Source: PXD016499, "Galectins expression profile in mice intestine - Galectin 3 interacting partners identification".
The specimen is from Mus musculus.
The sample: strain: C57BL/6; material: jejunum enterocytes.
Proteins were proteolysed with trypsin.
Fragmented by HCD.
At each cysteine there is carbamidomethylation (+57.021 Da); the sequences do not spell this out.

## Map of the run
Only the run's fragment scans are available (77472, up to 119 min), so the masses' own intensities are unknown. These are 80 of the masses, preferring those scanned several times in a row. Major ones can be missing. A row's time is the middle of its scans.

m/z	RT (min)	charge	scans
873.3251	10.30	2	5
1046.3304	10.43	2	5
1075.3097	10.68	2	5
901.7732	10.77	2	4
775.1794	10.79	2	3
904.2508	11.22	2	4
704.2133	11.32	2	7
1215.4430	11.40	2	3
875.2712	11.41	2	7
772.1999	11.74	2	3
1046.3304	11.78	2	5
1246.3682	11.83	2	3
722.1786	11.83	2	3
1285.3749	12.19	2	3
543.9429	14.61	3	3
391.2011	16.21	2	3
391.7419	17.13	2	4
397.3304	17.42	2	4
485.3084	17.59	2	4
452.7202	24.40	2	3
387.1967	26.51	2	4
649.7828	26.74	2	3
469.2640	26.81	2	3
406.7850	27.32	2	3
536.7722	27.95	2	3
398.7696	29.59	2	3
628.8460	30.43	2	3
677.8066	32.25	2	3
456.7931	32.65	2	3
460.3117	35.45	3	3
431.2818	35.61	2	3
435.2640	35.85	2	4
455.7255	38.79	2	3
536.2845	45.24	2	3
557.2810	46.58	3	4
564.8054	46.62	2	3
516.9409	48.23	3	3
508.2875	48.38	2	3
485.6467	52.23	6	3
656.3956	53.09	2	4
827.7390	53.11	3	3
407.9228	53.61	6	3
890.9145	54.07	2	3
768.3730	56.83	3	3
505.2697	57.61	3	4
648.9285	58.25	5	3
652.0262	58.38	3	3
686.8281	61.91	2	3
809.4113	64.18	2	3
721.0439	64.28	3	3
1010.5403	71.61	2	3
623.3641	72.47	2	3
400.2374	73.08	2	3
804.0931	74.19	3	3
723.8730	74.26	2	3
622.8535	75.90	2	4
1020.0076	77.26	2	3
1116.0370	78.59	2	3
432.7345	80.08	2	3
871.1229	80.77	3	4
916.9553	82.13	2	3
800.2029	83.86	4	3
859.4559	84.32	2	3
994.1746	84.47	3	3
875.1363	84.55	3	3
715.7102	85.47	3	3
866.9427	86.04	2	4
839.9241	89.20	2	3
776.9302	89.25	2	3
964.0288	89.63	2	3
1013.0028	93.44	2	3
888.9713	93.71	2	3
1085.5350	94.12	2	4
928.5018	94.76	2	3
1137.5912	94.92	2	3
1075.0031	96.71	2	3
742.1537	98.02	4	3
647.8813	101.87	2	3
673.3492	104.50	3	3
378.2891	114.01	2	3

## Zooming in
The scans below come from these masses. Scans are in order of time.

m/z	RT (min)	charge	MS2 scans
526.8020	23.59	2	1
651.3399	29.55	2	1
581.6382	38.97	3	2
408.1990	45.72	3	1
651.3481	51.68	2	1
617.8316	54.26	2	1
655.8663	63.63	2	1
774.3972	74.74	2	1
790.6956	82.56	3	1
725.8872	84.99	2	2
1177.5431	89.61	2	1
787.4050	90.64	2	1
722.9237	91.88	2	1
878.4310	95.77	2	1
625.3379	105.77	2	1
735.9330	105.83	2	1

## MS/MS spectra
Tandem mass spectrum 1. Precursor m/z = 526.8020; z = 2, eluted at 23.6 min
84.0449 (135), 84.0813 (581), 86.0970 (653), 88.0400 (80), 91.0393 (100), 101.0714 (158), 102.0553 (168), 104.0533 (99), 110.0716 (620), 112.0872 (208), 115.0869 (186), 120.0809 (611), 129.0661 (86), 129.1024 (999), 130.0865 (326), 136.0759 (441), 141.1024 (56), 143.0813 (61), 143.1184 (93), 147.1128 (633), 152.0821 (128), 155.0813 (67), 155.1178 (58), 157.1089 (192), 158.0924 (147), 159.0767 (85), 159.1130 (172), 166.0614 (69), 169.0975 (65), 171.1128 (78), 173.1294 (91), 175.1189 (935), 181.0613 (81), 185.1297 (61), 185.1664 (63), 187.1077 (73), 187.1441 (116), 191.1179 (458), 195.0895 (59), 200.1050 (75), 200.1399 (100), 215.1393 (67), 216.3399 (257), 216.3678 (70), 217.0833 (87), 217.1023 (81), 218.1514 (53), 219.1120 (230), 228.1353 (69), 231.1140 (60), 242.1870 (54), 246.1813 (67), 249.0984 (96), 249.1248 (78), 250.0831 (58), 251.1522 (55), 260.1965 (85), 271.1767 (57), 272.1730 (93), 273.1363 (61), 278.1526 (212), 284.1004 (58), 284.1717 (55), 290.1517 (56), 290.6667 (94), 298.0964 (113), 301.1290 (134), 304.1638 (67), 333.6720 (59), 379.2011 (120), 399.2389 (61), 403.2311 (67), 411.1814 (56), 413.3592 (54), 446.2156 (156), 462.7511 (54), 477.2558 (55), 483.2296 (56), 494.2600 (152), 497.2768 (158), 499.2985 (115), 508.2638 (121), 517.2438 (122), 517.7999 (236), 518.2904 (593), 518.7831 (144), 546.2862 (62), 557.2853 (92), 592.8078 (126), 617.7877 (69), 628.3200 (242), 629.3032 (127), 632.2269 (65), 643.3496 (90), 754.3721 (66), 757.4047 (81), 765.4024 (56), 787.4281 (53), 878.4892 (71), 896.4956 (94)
Suggested sequence: no peptide assigned

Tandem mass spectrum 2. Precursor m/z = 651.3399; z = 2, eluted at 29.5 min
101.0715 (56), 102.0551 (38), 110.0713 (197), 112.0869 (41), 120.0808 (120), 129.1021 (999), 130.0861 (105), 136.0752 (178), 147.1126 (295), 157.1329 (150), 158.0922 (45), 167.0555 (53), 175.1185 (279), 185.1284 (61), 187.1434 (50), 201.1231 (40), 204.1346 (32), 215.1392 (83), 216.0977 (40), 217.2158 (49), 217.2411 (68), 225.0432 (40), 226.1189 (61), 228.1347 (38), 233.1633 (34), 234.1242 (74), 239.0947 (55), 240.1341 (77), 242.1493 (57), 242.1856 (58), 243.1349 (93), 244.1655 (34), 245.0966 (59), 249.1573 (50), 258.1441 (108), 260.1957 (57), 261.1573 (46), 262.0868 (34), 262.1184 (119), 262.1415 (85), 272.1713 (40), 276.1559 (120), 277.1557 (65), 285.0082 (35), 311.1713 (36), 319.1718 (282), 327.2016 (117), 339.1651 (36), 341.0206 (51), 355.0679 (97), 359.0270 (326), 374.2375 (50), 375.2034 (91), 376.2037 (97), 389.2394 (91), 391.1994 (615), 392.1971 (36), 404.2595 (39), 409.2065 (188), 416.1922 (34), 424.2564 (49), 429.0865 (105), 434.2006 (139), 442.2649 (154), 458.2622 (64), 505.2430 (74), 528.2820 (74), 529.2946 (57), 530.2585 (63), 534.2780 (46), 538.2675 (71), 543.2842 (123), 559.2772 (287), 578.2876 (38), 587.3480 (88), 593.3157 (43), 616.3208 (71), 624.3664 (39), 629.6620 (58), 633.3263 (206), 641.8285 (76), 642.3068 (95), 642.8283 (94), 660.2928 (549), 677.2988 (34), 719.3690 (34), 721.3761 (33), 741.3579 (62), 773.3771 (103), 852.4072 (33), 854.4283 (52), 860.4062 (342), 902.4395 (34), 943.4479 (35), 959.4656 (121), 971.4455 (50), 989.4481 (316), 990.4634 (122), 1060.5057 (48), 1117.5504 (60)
Suggested sequence: ALKESLPEN(+0.98)GSR, 0.99
Marked peaks: immonium E at 102.0551, immonium R-NH3 at 112.0869, a2 at 157.1329, y1-NH3 at 158.0922, y1 at 175.1185, b2 at 185.1284, y3 at 319.1718, y4-H2O at 416.1922, b4-H2O at 424.2564, y4 at 434.2006, b4 at 442.2649, int. LKES at 458.2622, b5 at 529.2946, y10^2+ at 559.2772, b6-H2O at 624.3664, p-NH3^2+ at 642.8283, y6 at 660.2928, y7 at 773.3771, y8 at 860.4062, y9-H2O at 971.4455, y9 at 989.4481, y10 at 1117.5504

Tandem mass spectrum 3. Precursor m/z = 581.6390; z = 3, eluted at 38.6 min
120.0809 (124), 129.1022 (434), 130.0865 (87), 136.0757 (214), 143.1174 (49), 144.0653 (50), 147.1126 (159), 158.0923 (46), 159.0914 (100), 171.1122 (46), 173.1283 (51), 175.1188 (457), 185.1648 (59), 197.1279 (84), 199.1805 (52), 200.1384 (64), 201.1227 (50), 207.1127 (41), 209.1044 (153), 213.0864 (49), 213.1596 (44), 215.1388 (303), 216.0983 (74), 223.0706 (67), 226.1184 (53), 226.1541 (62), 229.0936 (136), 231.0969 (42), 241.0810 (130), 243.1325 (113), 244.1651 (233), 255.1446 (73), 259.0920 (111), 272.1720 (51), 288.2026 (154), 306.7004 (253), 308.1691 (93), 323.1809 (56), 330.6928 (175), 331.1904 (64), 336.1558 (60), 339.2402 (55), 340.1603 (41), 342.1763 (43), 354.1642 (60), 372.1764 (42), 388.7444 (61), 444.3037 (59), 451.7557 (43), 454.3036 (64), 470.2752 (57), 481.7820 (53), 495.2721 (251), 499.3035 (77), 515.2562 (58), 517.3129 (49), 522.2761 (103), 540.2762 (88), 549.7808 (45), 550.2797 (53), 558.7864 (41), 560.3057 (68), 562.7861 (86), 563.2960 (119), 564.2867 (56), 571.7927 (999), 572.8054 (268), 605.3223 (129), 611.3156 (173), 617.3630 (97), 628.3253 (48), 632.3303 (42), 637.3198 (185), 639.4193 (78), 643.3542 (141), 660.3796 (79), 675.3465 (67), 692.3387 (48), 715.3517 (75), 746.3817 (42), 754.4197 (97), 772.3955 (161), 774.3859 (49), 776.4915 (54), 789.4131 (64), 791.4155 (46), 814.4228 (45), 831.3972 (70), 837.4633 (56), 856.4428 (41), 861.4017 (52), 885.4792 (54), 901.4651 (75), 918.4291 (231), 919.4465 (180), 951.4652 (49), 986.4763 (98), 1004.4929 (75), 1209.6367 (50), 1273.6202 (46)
Suggested sequence: KNNIPFQM(+15.99)HTVELR, 0.90
Marked peaks: immonium F at 120.0809, y1-NH3 at 158.0923, y1 at 175.1188, b2-NH3 at 226.1184, y2 at 288.2026, b3-NH3 at 340.1603, b4 at 470.2752, y8^2+ at 515.2562, p-CH4SO^3+ at 560.3057, y10-CH4SO^2+ at 605.3223, y5 at 617.3630, y10-H2O^2+ at 628.3253, y10^2+ at 637.3198, y6 at 754.4197, y7 at 901.4651, y10-CH4SO at 1209.6367, y10 at 1273.6202

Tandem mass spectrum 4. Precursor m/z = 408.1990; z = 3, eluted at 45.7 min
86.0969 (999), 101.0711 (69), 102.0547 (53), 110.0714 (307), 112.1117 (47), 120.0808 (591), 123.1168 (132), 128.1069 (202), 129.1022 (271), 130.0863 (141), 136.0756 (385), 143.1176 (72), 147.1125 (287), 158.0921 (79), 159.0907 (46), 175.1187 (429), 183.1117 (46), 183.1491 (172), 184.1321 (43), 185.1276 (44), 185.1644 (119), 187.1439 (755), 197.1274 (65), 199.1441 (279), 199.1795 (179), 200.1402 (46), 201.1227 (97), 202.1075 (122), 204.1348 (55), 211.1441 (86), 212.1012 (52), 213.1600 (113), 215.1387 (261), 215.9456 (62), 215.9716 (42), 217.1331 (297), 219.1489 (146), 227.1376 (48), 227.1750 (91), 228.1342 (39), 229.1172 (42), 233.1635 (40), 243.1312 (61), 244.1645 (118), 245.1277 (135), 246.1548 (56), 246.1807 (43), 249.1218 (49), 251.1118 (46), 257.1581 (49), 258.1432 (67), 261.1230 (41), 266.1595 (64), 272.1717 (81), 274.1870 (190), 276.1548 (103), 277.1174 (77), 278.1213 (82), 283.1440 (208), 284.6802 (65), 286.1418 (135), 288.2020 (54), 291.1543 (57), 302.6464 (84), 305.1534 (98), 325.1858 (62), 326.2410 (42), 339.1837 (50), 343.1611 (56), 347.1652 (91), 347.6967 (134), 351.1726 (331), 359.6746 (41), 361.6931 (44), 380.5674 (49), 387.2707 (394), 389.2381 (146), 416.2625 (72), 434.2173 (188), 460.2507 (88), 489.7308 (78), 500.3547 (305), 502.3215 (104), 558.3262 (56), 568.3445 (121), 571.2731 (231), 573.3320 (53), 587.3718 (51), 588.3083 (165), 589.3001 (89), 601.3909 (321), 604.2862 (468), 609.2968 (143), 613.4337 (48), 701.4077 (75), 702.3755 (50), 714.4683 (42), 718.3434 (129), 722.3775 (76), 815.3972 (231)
Suggested sequence: PFYPFHCVR, 0.99
Marked peaks: immonium H at 110.0714, immonium F at 120.0808, immonium Y at 136.0756, y1-NH3 at 158.0921, y1 at 175.1187, a2 at 217.1331, b2 at 245.1277, y2-NH3 at 257.1581, y2 at 274.1870, y4^2+ at 286.1418, y5^2+ at 359.6746, y3 at 434.2173, y7^2+ at 489.7308, y4 at 571.2731, y5 at 718.3434, y6 at 815.3972

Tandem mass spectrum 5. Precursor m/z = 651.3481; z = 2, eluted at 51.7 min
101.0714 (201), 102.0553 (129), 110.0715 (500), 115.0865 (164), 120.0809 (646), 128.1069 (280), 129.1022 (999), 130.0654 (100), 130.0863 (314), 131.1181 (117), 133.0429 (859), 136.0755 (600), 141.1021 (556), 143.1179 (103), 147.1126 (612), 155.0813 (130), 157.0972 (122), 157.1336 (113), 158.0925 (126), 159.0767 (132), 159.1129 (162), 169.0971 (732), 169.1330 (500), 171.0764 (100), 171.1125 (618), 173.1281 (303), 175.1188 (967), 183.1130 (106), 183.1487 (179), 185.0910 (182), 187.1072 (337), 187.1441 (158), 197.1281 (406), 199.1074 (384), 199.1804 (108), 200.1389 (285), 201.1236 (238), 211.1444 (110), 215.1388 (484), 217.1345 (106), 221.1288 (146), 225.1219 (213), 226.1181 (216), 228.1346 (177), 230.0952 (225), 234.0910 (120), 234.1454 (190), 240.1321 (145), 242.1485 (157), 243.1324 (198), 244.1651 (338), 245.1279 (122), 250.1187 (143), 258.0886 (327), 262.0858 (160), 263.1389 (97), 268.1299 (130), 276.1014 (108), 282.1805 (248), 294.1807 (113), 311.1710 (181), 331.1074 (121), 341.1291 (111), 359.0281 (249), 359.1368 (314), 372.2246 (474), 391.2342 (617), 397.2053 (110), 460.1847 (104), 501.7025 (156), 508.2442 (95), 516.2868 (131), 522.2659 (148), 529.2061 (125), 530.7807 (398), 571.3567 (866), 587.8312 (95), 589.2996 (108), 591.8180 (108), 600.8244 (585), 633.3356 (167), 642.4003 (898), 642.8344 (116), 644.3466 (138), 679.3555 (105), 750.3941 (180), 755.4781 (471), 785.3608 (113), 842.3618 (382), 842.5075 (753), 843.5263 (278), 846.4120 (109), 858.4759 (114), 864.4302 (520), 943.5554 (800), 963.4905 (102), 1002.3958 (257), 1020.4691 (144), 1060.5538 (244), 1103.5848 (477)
Suggested sequence: TPCTSIAPSLVR, 0.99
Marked peaks: immonium C(cam) at 133.0429, y1-NH3 at 158.0925, a2 at 171.1125, y1 at 175.1188, b2 at 199.1074, int. IAP at 282.1805, b3-H2O at 341.1291, b3 at 359.1368, b4 at 460.1847, b5-H2O at 529.2061, y5 at 571.3567, y11-H2O^2+ at 591.8180, y11^2+ at 600.8244, p-NH3^2+ at 642.8344, y7 at 755.4781, y8 at 842.5075, y9 at 943.5554, y10 at 1103.5848

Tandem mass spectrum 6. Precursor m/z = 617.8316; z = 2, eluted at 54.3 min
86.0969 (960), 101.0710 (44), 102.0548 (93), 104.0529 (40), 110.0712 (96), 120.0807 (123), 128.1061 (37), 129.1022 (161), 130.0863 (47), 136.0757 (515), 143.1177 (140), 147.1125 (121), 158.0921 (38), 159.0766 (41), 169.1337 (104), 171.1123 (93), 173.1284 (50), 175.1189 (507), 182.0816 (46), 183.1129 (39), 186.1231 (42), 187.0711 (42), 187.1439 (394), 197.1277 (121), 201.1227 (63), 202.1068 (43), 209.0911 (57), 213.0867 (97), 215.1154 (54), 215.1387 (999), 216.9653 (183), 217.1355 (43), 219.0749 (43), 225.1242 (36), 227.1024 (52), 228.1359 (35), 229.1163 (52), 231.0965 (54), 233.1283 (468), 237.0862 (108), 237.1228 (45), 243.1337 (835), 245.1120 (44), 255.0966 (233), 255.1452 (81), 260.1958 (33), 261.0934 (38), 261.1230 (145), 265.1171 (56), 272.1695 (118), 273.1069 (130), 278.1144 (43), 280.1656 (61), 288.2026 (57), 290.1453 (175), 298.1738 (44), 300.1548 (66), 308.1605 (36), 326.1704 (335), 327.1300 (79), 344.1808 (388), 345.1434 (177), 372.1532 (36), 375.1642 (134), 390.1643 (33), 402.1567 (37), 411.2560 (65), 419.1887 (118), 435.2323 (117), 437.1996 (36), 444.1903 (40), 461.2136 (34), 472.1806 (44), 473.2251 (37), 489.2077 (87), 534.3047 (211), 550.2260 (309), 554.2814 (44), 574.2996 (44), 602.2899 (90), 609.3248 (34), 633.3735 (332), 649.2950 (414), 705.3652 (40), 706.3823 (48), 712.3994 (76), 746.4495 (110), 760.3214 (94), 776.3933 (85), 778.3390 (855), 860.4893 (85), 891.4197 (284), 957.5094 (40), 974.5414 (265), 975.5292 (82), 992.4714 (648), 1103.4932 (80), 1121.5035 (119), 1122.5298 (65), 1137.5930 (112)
Suggested sequence: PYNNLVVYPR, 0.99
Marked peaks: immonium L/I at 86.0969, immonium Y at 136.0757, y1-NH3 at 158.0921, y1 at 175.1189, a2 at 233.1283, y2-NH3 at 255.1452, b2 at 261.1230, y2 at 272.1695, b3 at 375.1642, y3 at 435.2323, a4 at 461.2136, b4-NH3 at 472.1806, b4 at 489.2077, y4 at 534.3047, b5 at 602.2899, p-NH3^2+ at 609.3248, y5 at 633.3735, y6 at 746.4495, y7 at 860.4893, y8-NH3 at 957.5094, y8 at 974.5414, y9 at 1137.5930

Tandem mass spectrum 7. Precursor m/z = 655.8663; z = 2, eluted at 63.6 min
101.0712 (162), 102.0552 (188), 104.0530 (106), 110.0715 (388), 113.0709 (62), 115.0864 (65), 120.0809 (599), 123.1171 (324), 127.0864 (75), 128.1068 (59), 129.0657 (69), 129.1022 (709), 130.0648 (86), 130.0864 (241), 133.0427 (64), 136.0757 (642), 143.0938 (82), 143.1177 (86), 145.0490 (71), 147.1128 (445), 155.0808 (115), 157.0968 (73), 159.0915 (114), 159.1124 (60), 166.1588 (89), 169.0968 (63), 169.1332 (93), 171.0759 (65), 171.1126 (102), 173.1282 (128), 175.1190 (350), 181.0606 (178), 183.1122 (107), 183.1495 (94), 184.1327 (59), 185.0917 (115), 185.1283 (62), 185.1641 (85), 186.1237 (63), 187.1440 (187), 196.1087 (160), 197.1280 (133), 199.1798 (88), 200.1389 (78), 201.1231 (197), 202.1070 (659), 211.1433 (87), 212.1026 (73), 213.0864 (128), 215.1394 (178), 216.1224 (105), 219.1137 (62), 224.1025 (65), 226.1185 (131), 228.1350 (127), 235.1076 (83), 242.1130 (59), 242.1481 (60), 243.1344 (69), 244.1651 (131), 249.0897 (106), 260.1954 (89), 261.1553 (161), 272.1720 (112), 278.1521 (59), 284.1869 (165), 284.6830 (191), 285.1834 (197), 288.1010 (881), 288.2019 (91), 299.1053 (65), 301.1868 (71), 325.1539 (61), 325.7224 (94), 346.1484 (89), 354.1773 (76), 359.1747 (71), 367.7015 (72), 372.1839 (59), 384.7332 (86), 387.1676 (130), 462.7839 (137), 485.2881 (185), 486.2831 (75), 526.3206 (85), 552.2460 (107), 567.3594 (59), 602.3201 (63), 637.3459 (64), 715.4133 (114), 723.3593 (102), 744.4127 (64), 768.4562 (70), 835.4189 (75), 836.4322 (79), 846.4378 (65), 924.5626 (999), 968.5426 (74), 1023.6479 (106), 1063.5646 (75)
Suggested sequence: no confident match

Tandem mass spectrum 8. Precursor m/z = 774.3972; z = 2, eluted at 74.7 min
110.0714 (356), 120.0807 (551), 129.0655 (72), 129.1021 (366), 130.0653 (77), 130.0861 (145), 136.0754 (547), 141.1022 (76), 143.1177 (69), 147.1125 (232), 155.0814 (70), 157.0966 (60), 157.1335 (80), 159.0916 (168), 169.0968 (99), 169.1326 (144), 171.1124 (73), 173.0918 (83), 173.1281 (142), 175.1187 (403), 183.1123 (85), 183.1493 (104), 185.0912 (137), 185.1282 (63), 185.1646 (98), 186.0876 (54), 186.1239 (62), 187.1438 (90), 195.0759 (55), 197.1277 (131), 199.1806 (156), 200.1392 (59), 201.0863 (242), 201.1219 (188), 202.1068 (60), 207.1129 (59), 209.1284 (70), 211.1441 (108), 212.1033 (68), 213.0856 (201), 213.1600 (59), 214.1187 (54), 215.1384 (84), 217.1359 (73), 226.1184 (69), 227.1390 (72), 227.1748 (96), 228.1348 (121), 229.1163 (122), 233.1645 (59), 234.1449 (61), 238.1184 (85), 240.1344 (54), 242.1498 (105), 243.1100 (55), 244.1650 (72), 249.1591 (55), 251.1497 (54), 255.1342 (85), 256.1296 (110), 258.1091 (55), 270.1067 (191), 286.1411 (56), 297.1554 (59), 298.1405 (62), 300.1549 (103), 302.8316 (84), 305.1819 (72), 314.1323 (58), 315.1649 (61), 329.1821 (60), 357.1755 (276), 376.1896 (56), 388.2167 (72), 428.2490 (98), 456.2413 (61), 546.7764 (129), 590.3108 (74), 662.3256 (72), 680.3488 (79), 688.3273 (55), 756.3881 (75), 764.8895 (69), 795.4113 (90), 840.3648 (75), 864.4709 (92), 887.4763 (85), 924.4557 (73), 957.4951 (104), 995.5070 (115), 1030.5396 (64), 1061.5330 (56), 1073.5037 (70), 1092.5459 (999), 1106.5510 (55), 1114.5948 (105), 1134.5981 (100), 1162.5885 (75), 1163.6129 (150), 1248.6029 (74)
Suggested sequence: AEVGVPAEFGIW(+15.99)TR, 0.70; else other, 0.30
Marked peaks: immonium F at 120.0807, immonium W at 159.0916, a2 at 173.0918, y1 at 175.1187, b2 at 201.0863, int. EVG at 286.1411, int. PAE at 298.1405, b3 at 300.1549, a4 at 329.1821, b4 at 357.1755, a5 at 428.2490, b5 at 456.2413, y9^2+ at 546.7764, y6 at 795.4113, y7 at 924.4557, y9 at 1092.5459

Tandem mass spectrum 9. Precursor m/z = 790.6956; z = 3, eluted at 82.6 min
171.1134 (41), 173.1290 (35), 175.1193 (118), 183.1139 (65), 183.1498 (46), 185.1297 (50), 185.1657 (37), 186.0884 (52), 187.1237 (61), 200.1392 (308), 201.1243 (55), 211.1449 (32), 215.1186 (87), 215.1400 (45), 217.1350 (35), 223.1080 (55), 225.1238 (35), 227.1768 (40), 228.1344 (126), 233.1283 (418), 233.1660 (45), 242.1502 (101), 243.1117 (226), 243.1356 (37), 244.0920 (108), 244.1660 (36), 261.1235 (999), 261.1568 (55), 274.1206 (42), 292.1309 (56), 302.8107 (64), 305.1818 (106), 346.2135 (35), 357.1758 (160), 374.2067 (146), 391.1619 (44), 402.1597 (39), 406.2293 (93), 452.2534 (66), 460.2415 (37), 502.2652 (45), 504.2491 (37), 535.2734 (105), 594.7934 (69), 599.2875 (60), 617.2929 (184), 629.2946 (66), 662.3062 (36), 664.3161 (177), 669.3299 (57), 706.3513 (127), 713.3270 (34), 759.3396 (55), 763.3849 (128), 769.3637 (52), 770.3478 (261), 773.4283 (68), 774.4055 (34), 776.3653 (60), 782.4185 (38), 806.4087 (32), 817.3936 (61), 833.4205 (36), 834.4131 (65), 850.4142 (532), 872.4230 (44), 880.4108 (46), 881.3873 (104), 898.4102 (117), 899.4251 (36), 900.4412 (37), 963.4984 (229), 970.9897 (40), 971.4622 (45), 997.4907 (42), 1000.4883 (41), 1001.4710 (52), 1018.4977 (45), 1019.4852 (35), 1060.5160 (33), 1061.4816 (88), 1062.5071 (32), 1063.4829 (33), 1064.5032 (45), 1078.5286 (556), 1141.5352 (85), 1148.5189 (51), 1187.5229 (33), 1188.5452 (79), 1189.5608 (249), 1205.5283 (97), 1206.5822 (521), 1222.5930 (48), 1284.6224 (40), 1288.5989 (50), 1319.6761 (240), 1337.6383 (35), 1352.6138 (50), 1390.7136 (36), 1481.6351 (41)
Suggested sequence: NISANEFLEFGSYQGNM(+15.99)FGTK, 0.99
Marked peaks: a2 at 200.1392, b2 at 228.1344, int. FGS-H2O at 274.1206, int. FGS at 292.1309, y3 at 305.1818, int. NEF at 391.1619, y4 at 452.2534, int. NEFL at 504.2491, y5 at 599.2875, b6 at 629.2946, y7-CH4SO at 706.3513, y6 at 713.3270, b7-NH3 at 759.3396, p-CH4SO^3+ at 769.3637, y7 at 770.3478, b7 at 776.3653, y8-CH4SO at 834.4131, b8-NH3 at 872.4230, y8-H2O at 880.4108, y8-NH3 at 881.3873, y8 at 898.4102, b9-H2O at 1000.4883, b9-NH3 at 1001.4710, b9 at 1018.4977, y9 at 1061.4816, y19-NH3^2+ at 1063.4829, y11-CH4SO at 1141.5352, y10 at 1148.5189, y11-H2O at 1187.5229, y11 at 1205.5283, b11 at 1222.5930, y12-CH4SO at 1288.5989, y12 at 1352.6138, y13 at 1481.6351

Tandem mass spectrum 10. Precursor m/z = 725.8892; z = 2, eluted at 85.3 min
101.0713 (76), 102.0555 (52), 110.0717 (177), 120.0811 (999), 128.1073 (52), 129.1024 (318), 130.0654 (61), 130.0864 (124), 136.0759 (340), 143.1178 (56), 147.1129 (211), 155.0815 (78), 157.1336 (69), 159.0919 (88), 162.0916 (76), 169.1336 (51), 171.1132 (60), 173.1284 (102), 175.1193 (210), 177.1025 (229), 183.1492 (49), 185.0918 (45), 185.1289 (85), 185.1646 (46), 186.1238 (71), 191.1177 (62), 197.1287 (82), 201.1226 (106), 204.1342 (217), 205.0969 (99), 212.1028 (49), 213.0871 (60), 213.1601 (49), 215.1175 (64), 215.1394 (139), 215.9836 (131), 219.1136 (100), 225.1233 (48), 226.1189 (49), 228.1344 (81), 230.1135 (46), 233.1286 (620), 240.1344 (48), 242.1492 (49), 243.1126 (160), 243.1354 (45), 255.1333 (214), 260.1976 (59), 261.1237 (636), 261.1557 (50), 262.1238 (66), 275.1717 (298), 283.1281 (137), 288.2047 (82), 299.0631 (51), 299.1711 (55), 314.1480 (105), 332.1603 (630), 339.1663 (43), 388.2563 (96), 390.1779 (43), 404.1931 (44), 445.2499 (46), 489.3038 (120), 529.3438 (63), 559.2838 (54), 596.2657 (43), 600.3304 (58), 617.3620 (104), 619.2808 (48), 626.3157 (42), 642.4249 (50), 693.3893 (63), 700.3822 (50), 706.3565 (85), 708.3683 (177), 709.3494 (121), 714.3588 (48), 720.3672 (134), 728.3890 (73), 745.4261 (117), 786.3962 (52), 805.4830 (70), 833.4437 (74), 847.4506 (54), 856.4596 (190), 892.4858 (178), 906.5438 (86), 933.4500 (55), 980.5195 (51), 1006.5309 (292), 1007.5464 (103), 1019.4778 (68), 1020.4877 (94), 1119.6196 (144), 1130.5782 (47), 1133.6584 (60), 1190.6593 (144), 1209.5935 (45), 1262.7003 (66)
Suggested sequence: (+42.01)-AFALNFQQTIAGK, 0.80; else other, 0.20
Marked peaks: immonium Q at 101.0713, immonium F at 120.0811, y1-H2O at 129.1024, y1-NH3 at 130.0864, y1 at 147.1129, int. AL-CO at 157.1336, int. AL at 185.1289, y2-H2O at 186.1238, int. FA-CO at 191.1177, int. TI-H2O at 197.1287, y2 at 204.1342, int. QT-H2O at 212.1028, int. TI at 215.1394, int. FA at 219.1136, int. LN at 228.1344, int. QT at 230.1135, a2 at 233.1286, int. IAG at 242.1492, b2-H2O at 243.1126, b2 at 261.1237, y3 at 275.1717, int. ALN at 299.1711, b3-H2O at 314.1480, b3 at 332.1603, y4 at 388.2563, int. NFQ at 390.1779, int. FQQ at 404.1931, b4 at 445.2499, y5 at 489.3038, b5 at 559.2838, y6-NH3 at 600.3304, y6 at 617.3620, b6 at 706.3565, y7-NH3 at 728.3890, y7 at 745.4261, y8 at 892.4858, y9 at 1006.5309, y10 at 1119.6196, y11 at 1190.6593

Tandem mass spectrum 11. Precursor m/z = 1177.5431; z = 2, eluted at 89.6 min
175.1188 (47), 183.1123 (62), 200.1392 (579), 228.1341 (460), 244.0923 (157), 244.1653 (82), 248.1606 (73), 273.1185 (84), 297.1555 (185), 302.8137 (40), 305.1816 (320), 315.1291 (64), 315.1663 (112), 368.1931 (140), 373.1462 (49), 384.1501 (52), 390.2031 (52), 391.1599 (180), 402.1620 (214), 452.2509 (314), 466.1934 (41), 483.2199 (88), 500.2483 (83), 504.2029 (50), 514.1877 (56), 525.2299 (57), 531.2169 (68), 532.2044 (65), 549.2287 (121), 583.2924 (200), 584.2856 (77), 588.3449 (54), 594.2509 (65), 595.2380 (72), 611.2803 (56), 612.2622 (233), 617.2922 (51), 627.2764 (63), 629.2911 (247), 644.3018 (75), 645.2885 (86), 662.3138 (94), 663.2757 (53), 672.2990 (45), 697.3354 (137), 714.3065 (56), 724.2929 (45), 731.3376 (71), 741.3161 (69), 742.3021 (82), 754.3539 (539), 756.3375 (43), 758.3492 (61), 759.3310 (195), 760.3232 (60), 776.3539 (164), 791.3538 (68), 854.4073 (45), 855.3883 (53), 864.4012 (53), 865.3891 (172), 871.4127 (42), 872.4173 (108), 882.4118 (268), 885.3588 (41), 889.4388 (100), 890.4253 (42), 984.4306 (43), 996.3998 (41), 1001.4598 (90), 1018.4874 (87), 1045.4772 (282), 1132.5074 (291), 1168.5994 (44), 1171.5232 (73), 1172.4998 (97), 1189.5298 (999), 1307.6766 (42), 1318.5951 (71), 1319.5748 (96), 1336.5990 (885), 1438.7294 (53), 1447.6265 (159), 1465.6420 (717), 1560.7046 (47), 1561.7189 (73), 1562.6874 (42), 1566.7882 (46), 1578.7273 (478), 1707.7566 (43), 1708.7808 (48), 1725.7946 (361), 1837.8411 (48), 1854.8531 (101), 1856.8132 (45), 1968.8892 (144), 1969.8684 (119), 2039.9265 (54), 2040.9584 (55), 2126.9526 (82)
Compared with scan 9, the neutral mass is about 15.99 Da lighter. The peaks in common include that scan's b2, b6, b7, b9, y3 and y4. Moved by the same mass: scan 9's y5 to 583.2924, y6 to 697.3354, y7 to 754.3539, y8 to 882.4118, y9 to 1045.4772.
Suggested sequence: NISANEFLEFGSYQGNMFGTK, 0.99
Marked peaks: a2 at 200.1392, b2 at 228.1341, int. NE at 244.0923, y2 at 248.1606, int. SAN at 273.1185, b3-H2O at 297.1555, y3 at 305.1816, int. ANE at 315.1291, b3 at 315.1663, b4-H2O at 368.1931, int. EFL at 390.2031, int. NEF at 391.1599, int. SANE at 402.1620, y4 at 452.2509, b5-NH3 at 483.2199, b5 at 500.2483, y5 at 583.2924, b6-H2O at 611.2803, b6-NH3 at 612.2622, b6 at 629.2911, y6 at 697.3354, y7 at 754.3539, b7-H2O at 758.3492, b7-NH3 at 759.3310, b7 at 776.3539, y8-H2O at 864.4012, y8-NH3 at 865.3891, b8-NH3 at 872.4173, y8 at 882.4118, b8 at 889.4388, b9-NH3 at 1001.4598, b9 at 1018.4874, y9 at 1045.4772, y10 at 1132.5074, y11-H2O at 1171.5232, y11-NH3 at 1172.4998, y11 at 1189.5298, y12-H2O at 1318.5951, y12-NH3 at 1319.5748, y12 at 1336.5990, y13-H2O at 1447.6265, y13 at 1465.6420, y14-H2O at 1560.7046, y14-H2O isotope at 1561.7189, y14 at 1578.7273, y15-NH3 at 1708.7808, y15 at 1725.7946, y16 at 1854.8531, y17 at 1968.8892, y18 at 2039.9265, y19 at 2126.9526

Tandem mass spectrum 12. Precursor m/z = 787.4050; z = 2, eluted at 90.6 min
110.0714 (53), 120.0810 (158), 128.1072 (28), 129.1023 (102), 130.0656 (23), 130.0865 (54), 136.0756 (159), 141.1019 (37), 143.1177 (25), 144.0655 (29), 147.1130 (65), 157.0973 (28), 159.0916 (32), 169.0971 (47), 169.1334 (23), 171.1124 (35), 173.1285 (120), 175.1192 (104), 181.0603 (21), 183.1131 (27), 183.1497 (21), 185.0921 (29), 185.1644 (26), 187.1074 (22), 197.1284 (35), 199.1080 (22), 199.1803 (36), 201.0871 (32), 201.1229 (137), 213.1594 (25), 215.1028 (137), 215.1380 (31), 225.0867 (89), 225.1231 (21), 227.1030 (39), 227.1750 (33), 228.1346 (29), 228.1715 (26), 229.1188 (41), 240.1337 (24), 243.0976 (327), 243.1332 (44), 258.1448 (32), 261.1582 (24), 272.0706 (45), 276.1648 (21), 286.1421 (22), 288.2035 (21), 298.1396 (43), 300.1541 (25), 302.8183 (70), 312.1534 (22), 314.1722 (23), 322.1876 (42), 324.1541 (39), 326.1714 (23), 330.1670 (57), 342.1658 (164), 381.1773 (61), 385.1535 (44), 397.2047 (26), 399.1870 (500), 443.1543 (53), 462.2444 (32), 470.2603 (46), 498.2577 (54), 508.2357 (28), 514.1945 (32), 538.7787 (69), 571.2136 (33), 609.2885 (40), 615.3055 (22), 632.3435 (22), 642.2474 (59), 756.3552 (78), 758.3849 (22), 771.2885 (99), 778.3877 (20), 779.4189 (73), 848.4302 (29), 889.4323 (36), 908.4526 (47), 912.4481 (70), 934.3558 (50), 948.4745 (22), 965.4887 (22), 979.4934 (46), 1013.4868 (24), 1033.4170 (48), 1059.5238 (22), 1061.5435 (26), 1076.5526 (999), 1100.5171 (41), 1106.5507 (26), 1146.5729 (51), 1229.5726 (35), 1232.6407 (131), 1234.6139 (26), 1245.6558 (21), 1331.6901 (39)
Suggested sequence: (+42.01)-AEVGVPAEFGIWTR, 0.85; else other, 0.15
Marked peaks: immonium F at 120.0810, int. VG-CO at 129.1023, int. PA-CO at 141.1019, int. GI-CO at 143.1177, int. VG at 157.0973, immonium W at 159.0916, int. PA at 169.0971, int. VP-CO at 169.1334, int. GI at 171.1124, y1 at 175.1192, int. VP at 197.1284, int. AE at 201.0871, int. EV-CO at 201.1229, a2 at 215.1028, b2-H2O at 225.0867, int. EV at 229.1188, b2 at 243.0976, y2 at 276.1648, int. PAE at 298.1396, a3 at 314.1722, b3-H2O at 324.1541, b3 at 342.1658, b4-H2O at 381.1773, int. VPAE at 397.2047, b4 at 399.1870, y3 at 462.2444, a5 at 470.2603, b5 at 498.2577, y9^2+ at 538.7787, y5 at 632.3435, p-H2O^2+ at 778.3877, y6 at 779.4189, y7 at 908.4526, y8 at 979.4934, y9-NH3 at 1059.5238, y9 at 1076.5526, y11 at 1232.6407

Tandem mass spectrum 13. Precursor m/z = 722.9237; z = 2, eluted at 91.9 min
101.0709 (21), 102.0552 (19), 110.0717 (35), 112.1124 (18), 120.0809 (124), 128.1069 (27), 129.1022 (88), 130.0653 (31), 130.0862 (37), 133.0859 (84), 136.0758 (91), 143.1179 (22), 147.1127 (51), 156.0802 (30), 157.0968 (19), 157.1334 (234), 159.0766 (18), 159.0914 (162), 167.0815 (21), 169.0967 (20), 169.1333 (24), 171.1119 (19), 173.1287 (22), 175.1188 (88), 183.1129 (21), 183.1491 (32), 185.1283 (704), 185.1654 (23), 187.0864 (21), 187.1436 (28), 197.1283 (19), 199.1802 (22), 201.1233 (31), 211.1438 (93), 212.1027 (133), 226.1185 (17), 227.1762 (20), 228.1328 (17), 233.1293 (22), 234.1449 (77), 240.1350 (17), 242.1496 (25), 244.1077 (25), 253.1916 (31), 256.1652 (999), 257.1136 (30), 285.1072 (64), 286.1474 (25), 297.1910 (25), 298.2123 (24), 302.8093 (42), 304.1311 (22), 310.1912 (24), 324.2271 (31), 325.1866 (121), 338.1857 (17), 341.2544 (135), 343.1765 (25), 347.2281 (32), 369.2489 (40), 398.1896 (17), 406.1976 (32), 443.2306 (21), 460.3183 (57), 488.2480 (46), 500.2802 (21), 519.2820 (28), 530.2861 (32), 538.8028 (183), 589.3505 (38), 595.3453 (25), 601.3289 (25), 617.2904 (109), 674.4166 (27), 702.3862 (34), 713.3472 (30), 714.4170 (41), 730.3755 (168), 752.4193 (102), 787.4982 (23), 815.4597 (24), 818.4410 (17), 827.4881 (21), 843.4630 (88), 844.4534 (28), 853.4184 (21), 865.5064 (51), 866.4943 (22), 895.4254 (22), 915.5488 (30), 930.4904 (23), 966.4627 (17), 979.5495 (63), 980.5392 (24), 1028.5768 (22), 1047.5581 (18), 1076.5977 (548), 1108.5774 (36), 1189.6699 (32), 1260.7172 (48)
Suggested sequence: LAALPNIYELISK, 0.99
Marked peaks: immonium E at 102.0552, y1-H2O at 129.1022, y1-NH3 at 130.0862, immonium Y at 136.0758, y1 at 147.1127, a2 at 157.1334, int. IS-CO at 173.1287, int. IS-H2O at 183.1129, int. LP-CO at 183.1491, b2 at 185.1283, int. LI-CO at 199.1802, int. IS at 201.1233, int. LP at 211.1438, int. PN at 212.1027, int. LI at 227.1762, int. NI at 228.1328, y2 at 234.1449, b3 at 256.1652, int. LPN at 325.1866, a4 at 341.2544, y3 at 347.2281, b4 at 369.2489, int. IYE at 406.1976, int. PNIY at 488.2480, int. IYEL at 519.2820, y9-NH3^2+ at 530.2861, y9^2+ at 538.8028, y5 at 589.3505, y10^2+ at 595.3453, int. PNIYE at 617.2904, p-NH3^2+ at 714.4170, int. PNIYEL at 730.3755, y6 at 752.4193, y7 at 865.5064, y8 at 979.5495, y9 at 1076.5977, y11 at 1260.7172

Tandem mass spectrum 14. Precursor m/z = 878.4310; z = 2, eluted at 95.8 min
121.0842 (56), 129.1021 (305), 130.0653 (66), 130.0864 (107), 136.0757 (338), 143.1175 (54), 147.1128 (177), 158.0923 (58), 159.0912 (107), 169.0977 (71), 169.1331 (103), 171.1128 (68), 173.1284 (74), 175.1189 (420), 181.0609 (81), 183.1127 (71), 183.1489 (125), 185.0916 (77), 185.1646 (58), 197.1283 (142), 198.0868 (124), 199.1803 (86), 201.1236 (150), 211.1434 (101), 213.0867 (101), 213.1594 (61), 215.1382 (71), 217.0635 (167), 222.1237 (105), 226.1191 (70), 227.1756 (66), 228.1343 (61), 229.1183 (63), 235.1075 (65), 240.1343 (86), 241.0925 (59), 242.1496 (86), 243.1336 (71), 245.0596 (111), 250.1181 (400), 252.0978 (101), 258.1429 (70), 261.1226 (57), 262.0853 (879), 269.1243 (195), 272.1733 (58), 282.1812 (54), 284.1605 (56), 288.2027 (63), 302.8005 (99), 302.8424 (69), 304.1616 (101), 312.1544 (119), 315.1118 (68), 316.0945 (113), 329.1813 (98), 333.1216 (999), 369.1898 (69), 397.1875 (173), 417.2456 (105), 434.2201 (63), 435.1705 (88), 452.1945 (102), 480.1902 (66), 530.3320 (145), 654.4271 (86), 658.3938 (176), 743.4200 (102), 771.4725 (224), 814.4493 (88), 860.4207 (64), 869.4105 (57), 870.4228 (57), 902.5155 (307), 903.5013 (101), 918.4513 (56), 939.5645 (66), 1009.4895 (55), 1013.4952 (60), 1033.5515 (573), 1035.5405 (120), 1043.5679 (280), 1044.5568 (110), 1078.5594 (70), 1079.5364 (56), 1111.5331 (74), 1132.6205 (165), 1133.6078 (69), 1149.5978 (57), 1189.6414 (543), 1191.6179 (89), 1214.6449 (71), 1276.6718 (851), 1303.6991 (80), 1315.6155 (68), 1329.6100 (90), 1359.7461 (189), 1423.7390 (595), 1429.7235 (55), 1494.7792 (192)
Suggested sequence: M(+15.99)NAFSGVMMLQLLER, 0.99
Marked peaks: y1-NH3 at 158.0923, y1 at 175.1189, b2-CH4SO at 198.0868, int. LL-CO at 199.1803, int. LE-CO at 215.1382, int. LL at 227.1756, int. FS at 235.1075, int. LQ at 242.1496, int. LE at 243.1336, b2-NH3 at 245.0596, b2 at 262.0853, b3-CH4SO at 269.1243, y2 at 304.1616, b3-H2O at 315.1118, b3-NH3 at 316.0945, b3 at 333.1216, y3 at 417.2456, a4 at 452.1945, b4 at 480.1902, y4 at 530.3320, y5 at 658.3938, y6 at 771.4725, y7 at 902.5155, y8 at 1033.5515, y9 at 1132.6205, y10 at 1189.6414, y11 at 1276.6718, y12 at 1423.7390, y13 at 1494.7792

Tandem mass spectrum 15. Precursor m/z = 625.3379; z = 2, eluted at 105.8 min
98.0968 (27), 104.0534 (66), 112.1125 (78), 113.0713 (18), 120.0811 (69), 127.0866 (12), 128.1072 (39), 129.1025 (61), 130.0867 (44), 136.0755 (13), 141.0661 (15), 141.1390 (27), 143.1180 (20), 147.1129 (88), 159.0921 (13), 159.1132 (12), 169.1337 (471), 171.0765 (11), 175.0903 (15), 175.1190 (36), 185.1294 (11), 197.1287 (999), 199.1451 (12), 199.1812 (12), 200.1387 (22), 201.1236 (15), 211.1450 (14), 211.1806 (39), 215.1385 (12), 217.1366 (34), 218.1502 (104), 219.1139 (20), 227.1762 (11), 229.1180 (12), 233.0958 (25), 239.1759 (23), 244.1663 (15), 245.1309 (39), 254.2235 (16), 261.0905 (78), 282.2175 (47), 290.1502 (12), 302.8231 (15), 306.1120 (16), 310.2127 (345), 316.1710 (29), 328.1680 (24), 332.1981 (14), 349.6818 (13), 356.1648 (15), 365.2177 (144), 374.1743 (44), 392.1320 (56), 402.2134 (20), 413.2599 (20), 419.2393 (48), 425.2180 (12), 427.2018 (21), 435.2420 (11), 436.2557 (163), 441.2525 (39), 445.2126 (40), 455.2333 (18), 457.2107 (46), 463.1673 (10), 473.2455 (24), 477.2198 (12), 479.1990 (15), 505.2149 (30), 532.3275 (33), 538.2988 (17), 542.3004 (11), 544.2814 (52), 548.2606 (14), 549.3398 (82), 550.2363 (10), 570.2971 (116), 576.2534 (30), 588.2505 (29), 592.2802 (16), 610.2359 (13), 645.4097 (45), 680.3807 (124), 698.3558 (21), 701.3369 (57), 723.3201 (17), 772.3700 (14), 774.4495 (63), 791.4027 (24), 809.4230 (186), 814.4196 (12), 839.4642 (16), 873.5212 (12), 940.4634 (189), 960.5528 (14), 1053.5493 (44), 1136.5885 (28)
Suggested sequence: ILTKMAEMQGK, 0.90
Marked peaks: immonium M at 104.0534, y1-H2O at 129.1025, y1-NH3 at 130.0867, y1 at 147.1129, a2 at 199.1812, b2 at 227.1762, b3-H2O at 310.2127, y3 at 332.1981, y5 at 592.2802, y10 at 1136.5885

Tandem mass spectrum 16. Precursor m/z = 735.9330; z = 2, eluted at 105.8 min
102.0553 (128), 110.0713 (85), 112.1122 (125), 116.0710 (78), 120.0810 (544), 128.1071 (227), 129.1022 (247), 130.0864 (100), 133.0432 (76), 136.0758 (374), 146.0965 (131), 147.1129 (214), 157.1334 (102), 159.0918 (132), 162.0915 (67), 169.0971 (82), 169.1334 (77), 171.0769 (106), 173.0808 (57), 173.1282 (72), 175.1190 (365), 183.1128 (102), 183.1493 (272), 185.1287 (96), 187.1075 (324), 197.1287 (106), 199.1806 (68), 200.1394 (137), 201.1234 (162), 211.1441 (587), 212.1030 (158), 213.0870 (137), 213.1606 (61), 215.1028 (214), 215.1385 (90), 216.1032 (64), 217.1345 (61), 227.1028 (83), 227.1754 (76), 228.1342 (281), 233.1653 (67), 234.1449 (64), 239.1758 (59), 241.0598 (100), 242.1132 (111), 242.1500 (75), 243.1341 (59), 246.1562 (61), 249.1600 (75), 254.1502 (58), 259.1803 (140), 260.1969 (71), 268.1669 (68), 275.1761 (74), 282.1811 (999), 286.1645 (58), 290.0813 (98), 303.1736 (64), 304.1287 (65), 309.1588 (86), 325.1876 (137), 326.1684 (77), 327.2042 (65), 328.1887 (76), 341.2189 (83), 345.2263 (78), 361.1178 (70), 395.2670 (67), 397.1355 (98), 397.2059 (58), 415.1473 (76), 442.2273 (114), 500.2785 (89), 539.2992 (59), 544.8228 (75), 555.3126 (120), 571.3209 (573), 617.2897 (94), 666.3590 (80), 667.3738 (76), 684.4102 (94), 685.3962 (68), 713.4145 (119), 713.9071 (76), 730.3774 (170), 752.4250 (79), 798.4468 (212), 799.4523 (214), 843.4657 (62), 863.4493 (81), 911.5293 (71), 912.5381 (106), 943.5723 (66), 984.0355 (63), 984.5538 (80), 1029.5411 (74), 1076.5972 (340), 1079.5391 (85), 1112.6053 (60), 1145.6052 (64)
Against scan 13, the neutral mass is about 26.02 Da heavier. Recurring here: scan 13's y1, y2, y6 and y9. Moved by the same mass: scan 13's b2 to 211.1441, b3 to 282.1811, b4 to 395.2670.
Suggested sequence: (+26.02)-LAALPNIYELISK, 0.85; else other, 0.15
Marked peaks: immonium E at 102.0553, a1 at 112.1122, y1-H2O at 129.1022, y1-NH3 at 130.0864, immonium Y at 136.0758, y1 at 147.1129, a2 at 183.1493, b2 at 211.1441, y2 at 234.1449, b3 at 282.1811, int. LPN at 325.1876, b4 at 395.2670, int. PNIYE at 617.2897, int. PNIYEL at 730.3774, y6 at 752.4250, y9 at 1076.5972

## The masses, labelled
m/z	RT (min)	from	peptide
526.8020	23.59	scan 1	not assigned
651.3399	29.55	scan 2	ALKESLPEN(+0.98)GSR
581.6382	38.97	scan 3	KNNIPFQM(+15.99)HTVELR
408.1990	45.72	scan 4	PFYPFHCVR
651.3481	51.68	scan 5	TPCTSIAPSLVR
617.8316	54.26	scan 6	PYNNLVVYPR
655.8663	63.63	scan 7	not assigned
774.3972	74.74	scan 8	AEVGVPAEFGIW(+15.99)TR (uncertain)
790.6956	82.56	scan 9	NISANEFLEFGSYQGNM(+15.99)FGTK
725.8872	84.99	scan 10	(+42.01)-AFALNFQQTIAGK (uncertain)
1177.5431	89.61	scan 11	NISANEFLEFGSYQGNMFGTK
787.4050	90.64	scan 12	(+42.01)-AEVGVPAEFGIWTR
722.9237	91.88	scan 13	LAALPNIYELISK
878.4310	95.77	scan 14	M(+15.99)NAFSGVMMLQLLER
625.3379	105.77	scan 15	ILTKMAEMQGK
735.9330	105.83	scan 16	(+26.02)-LAALPNIYELISK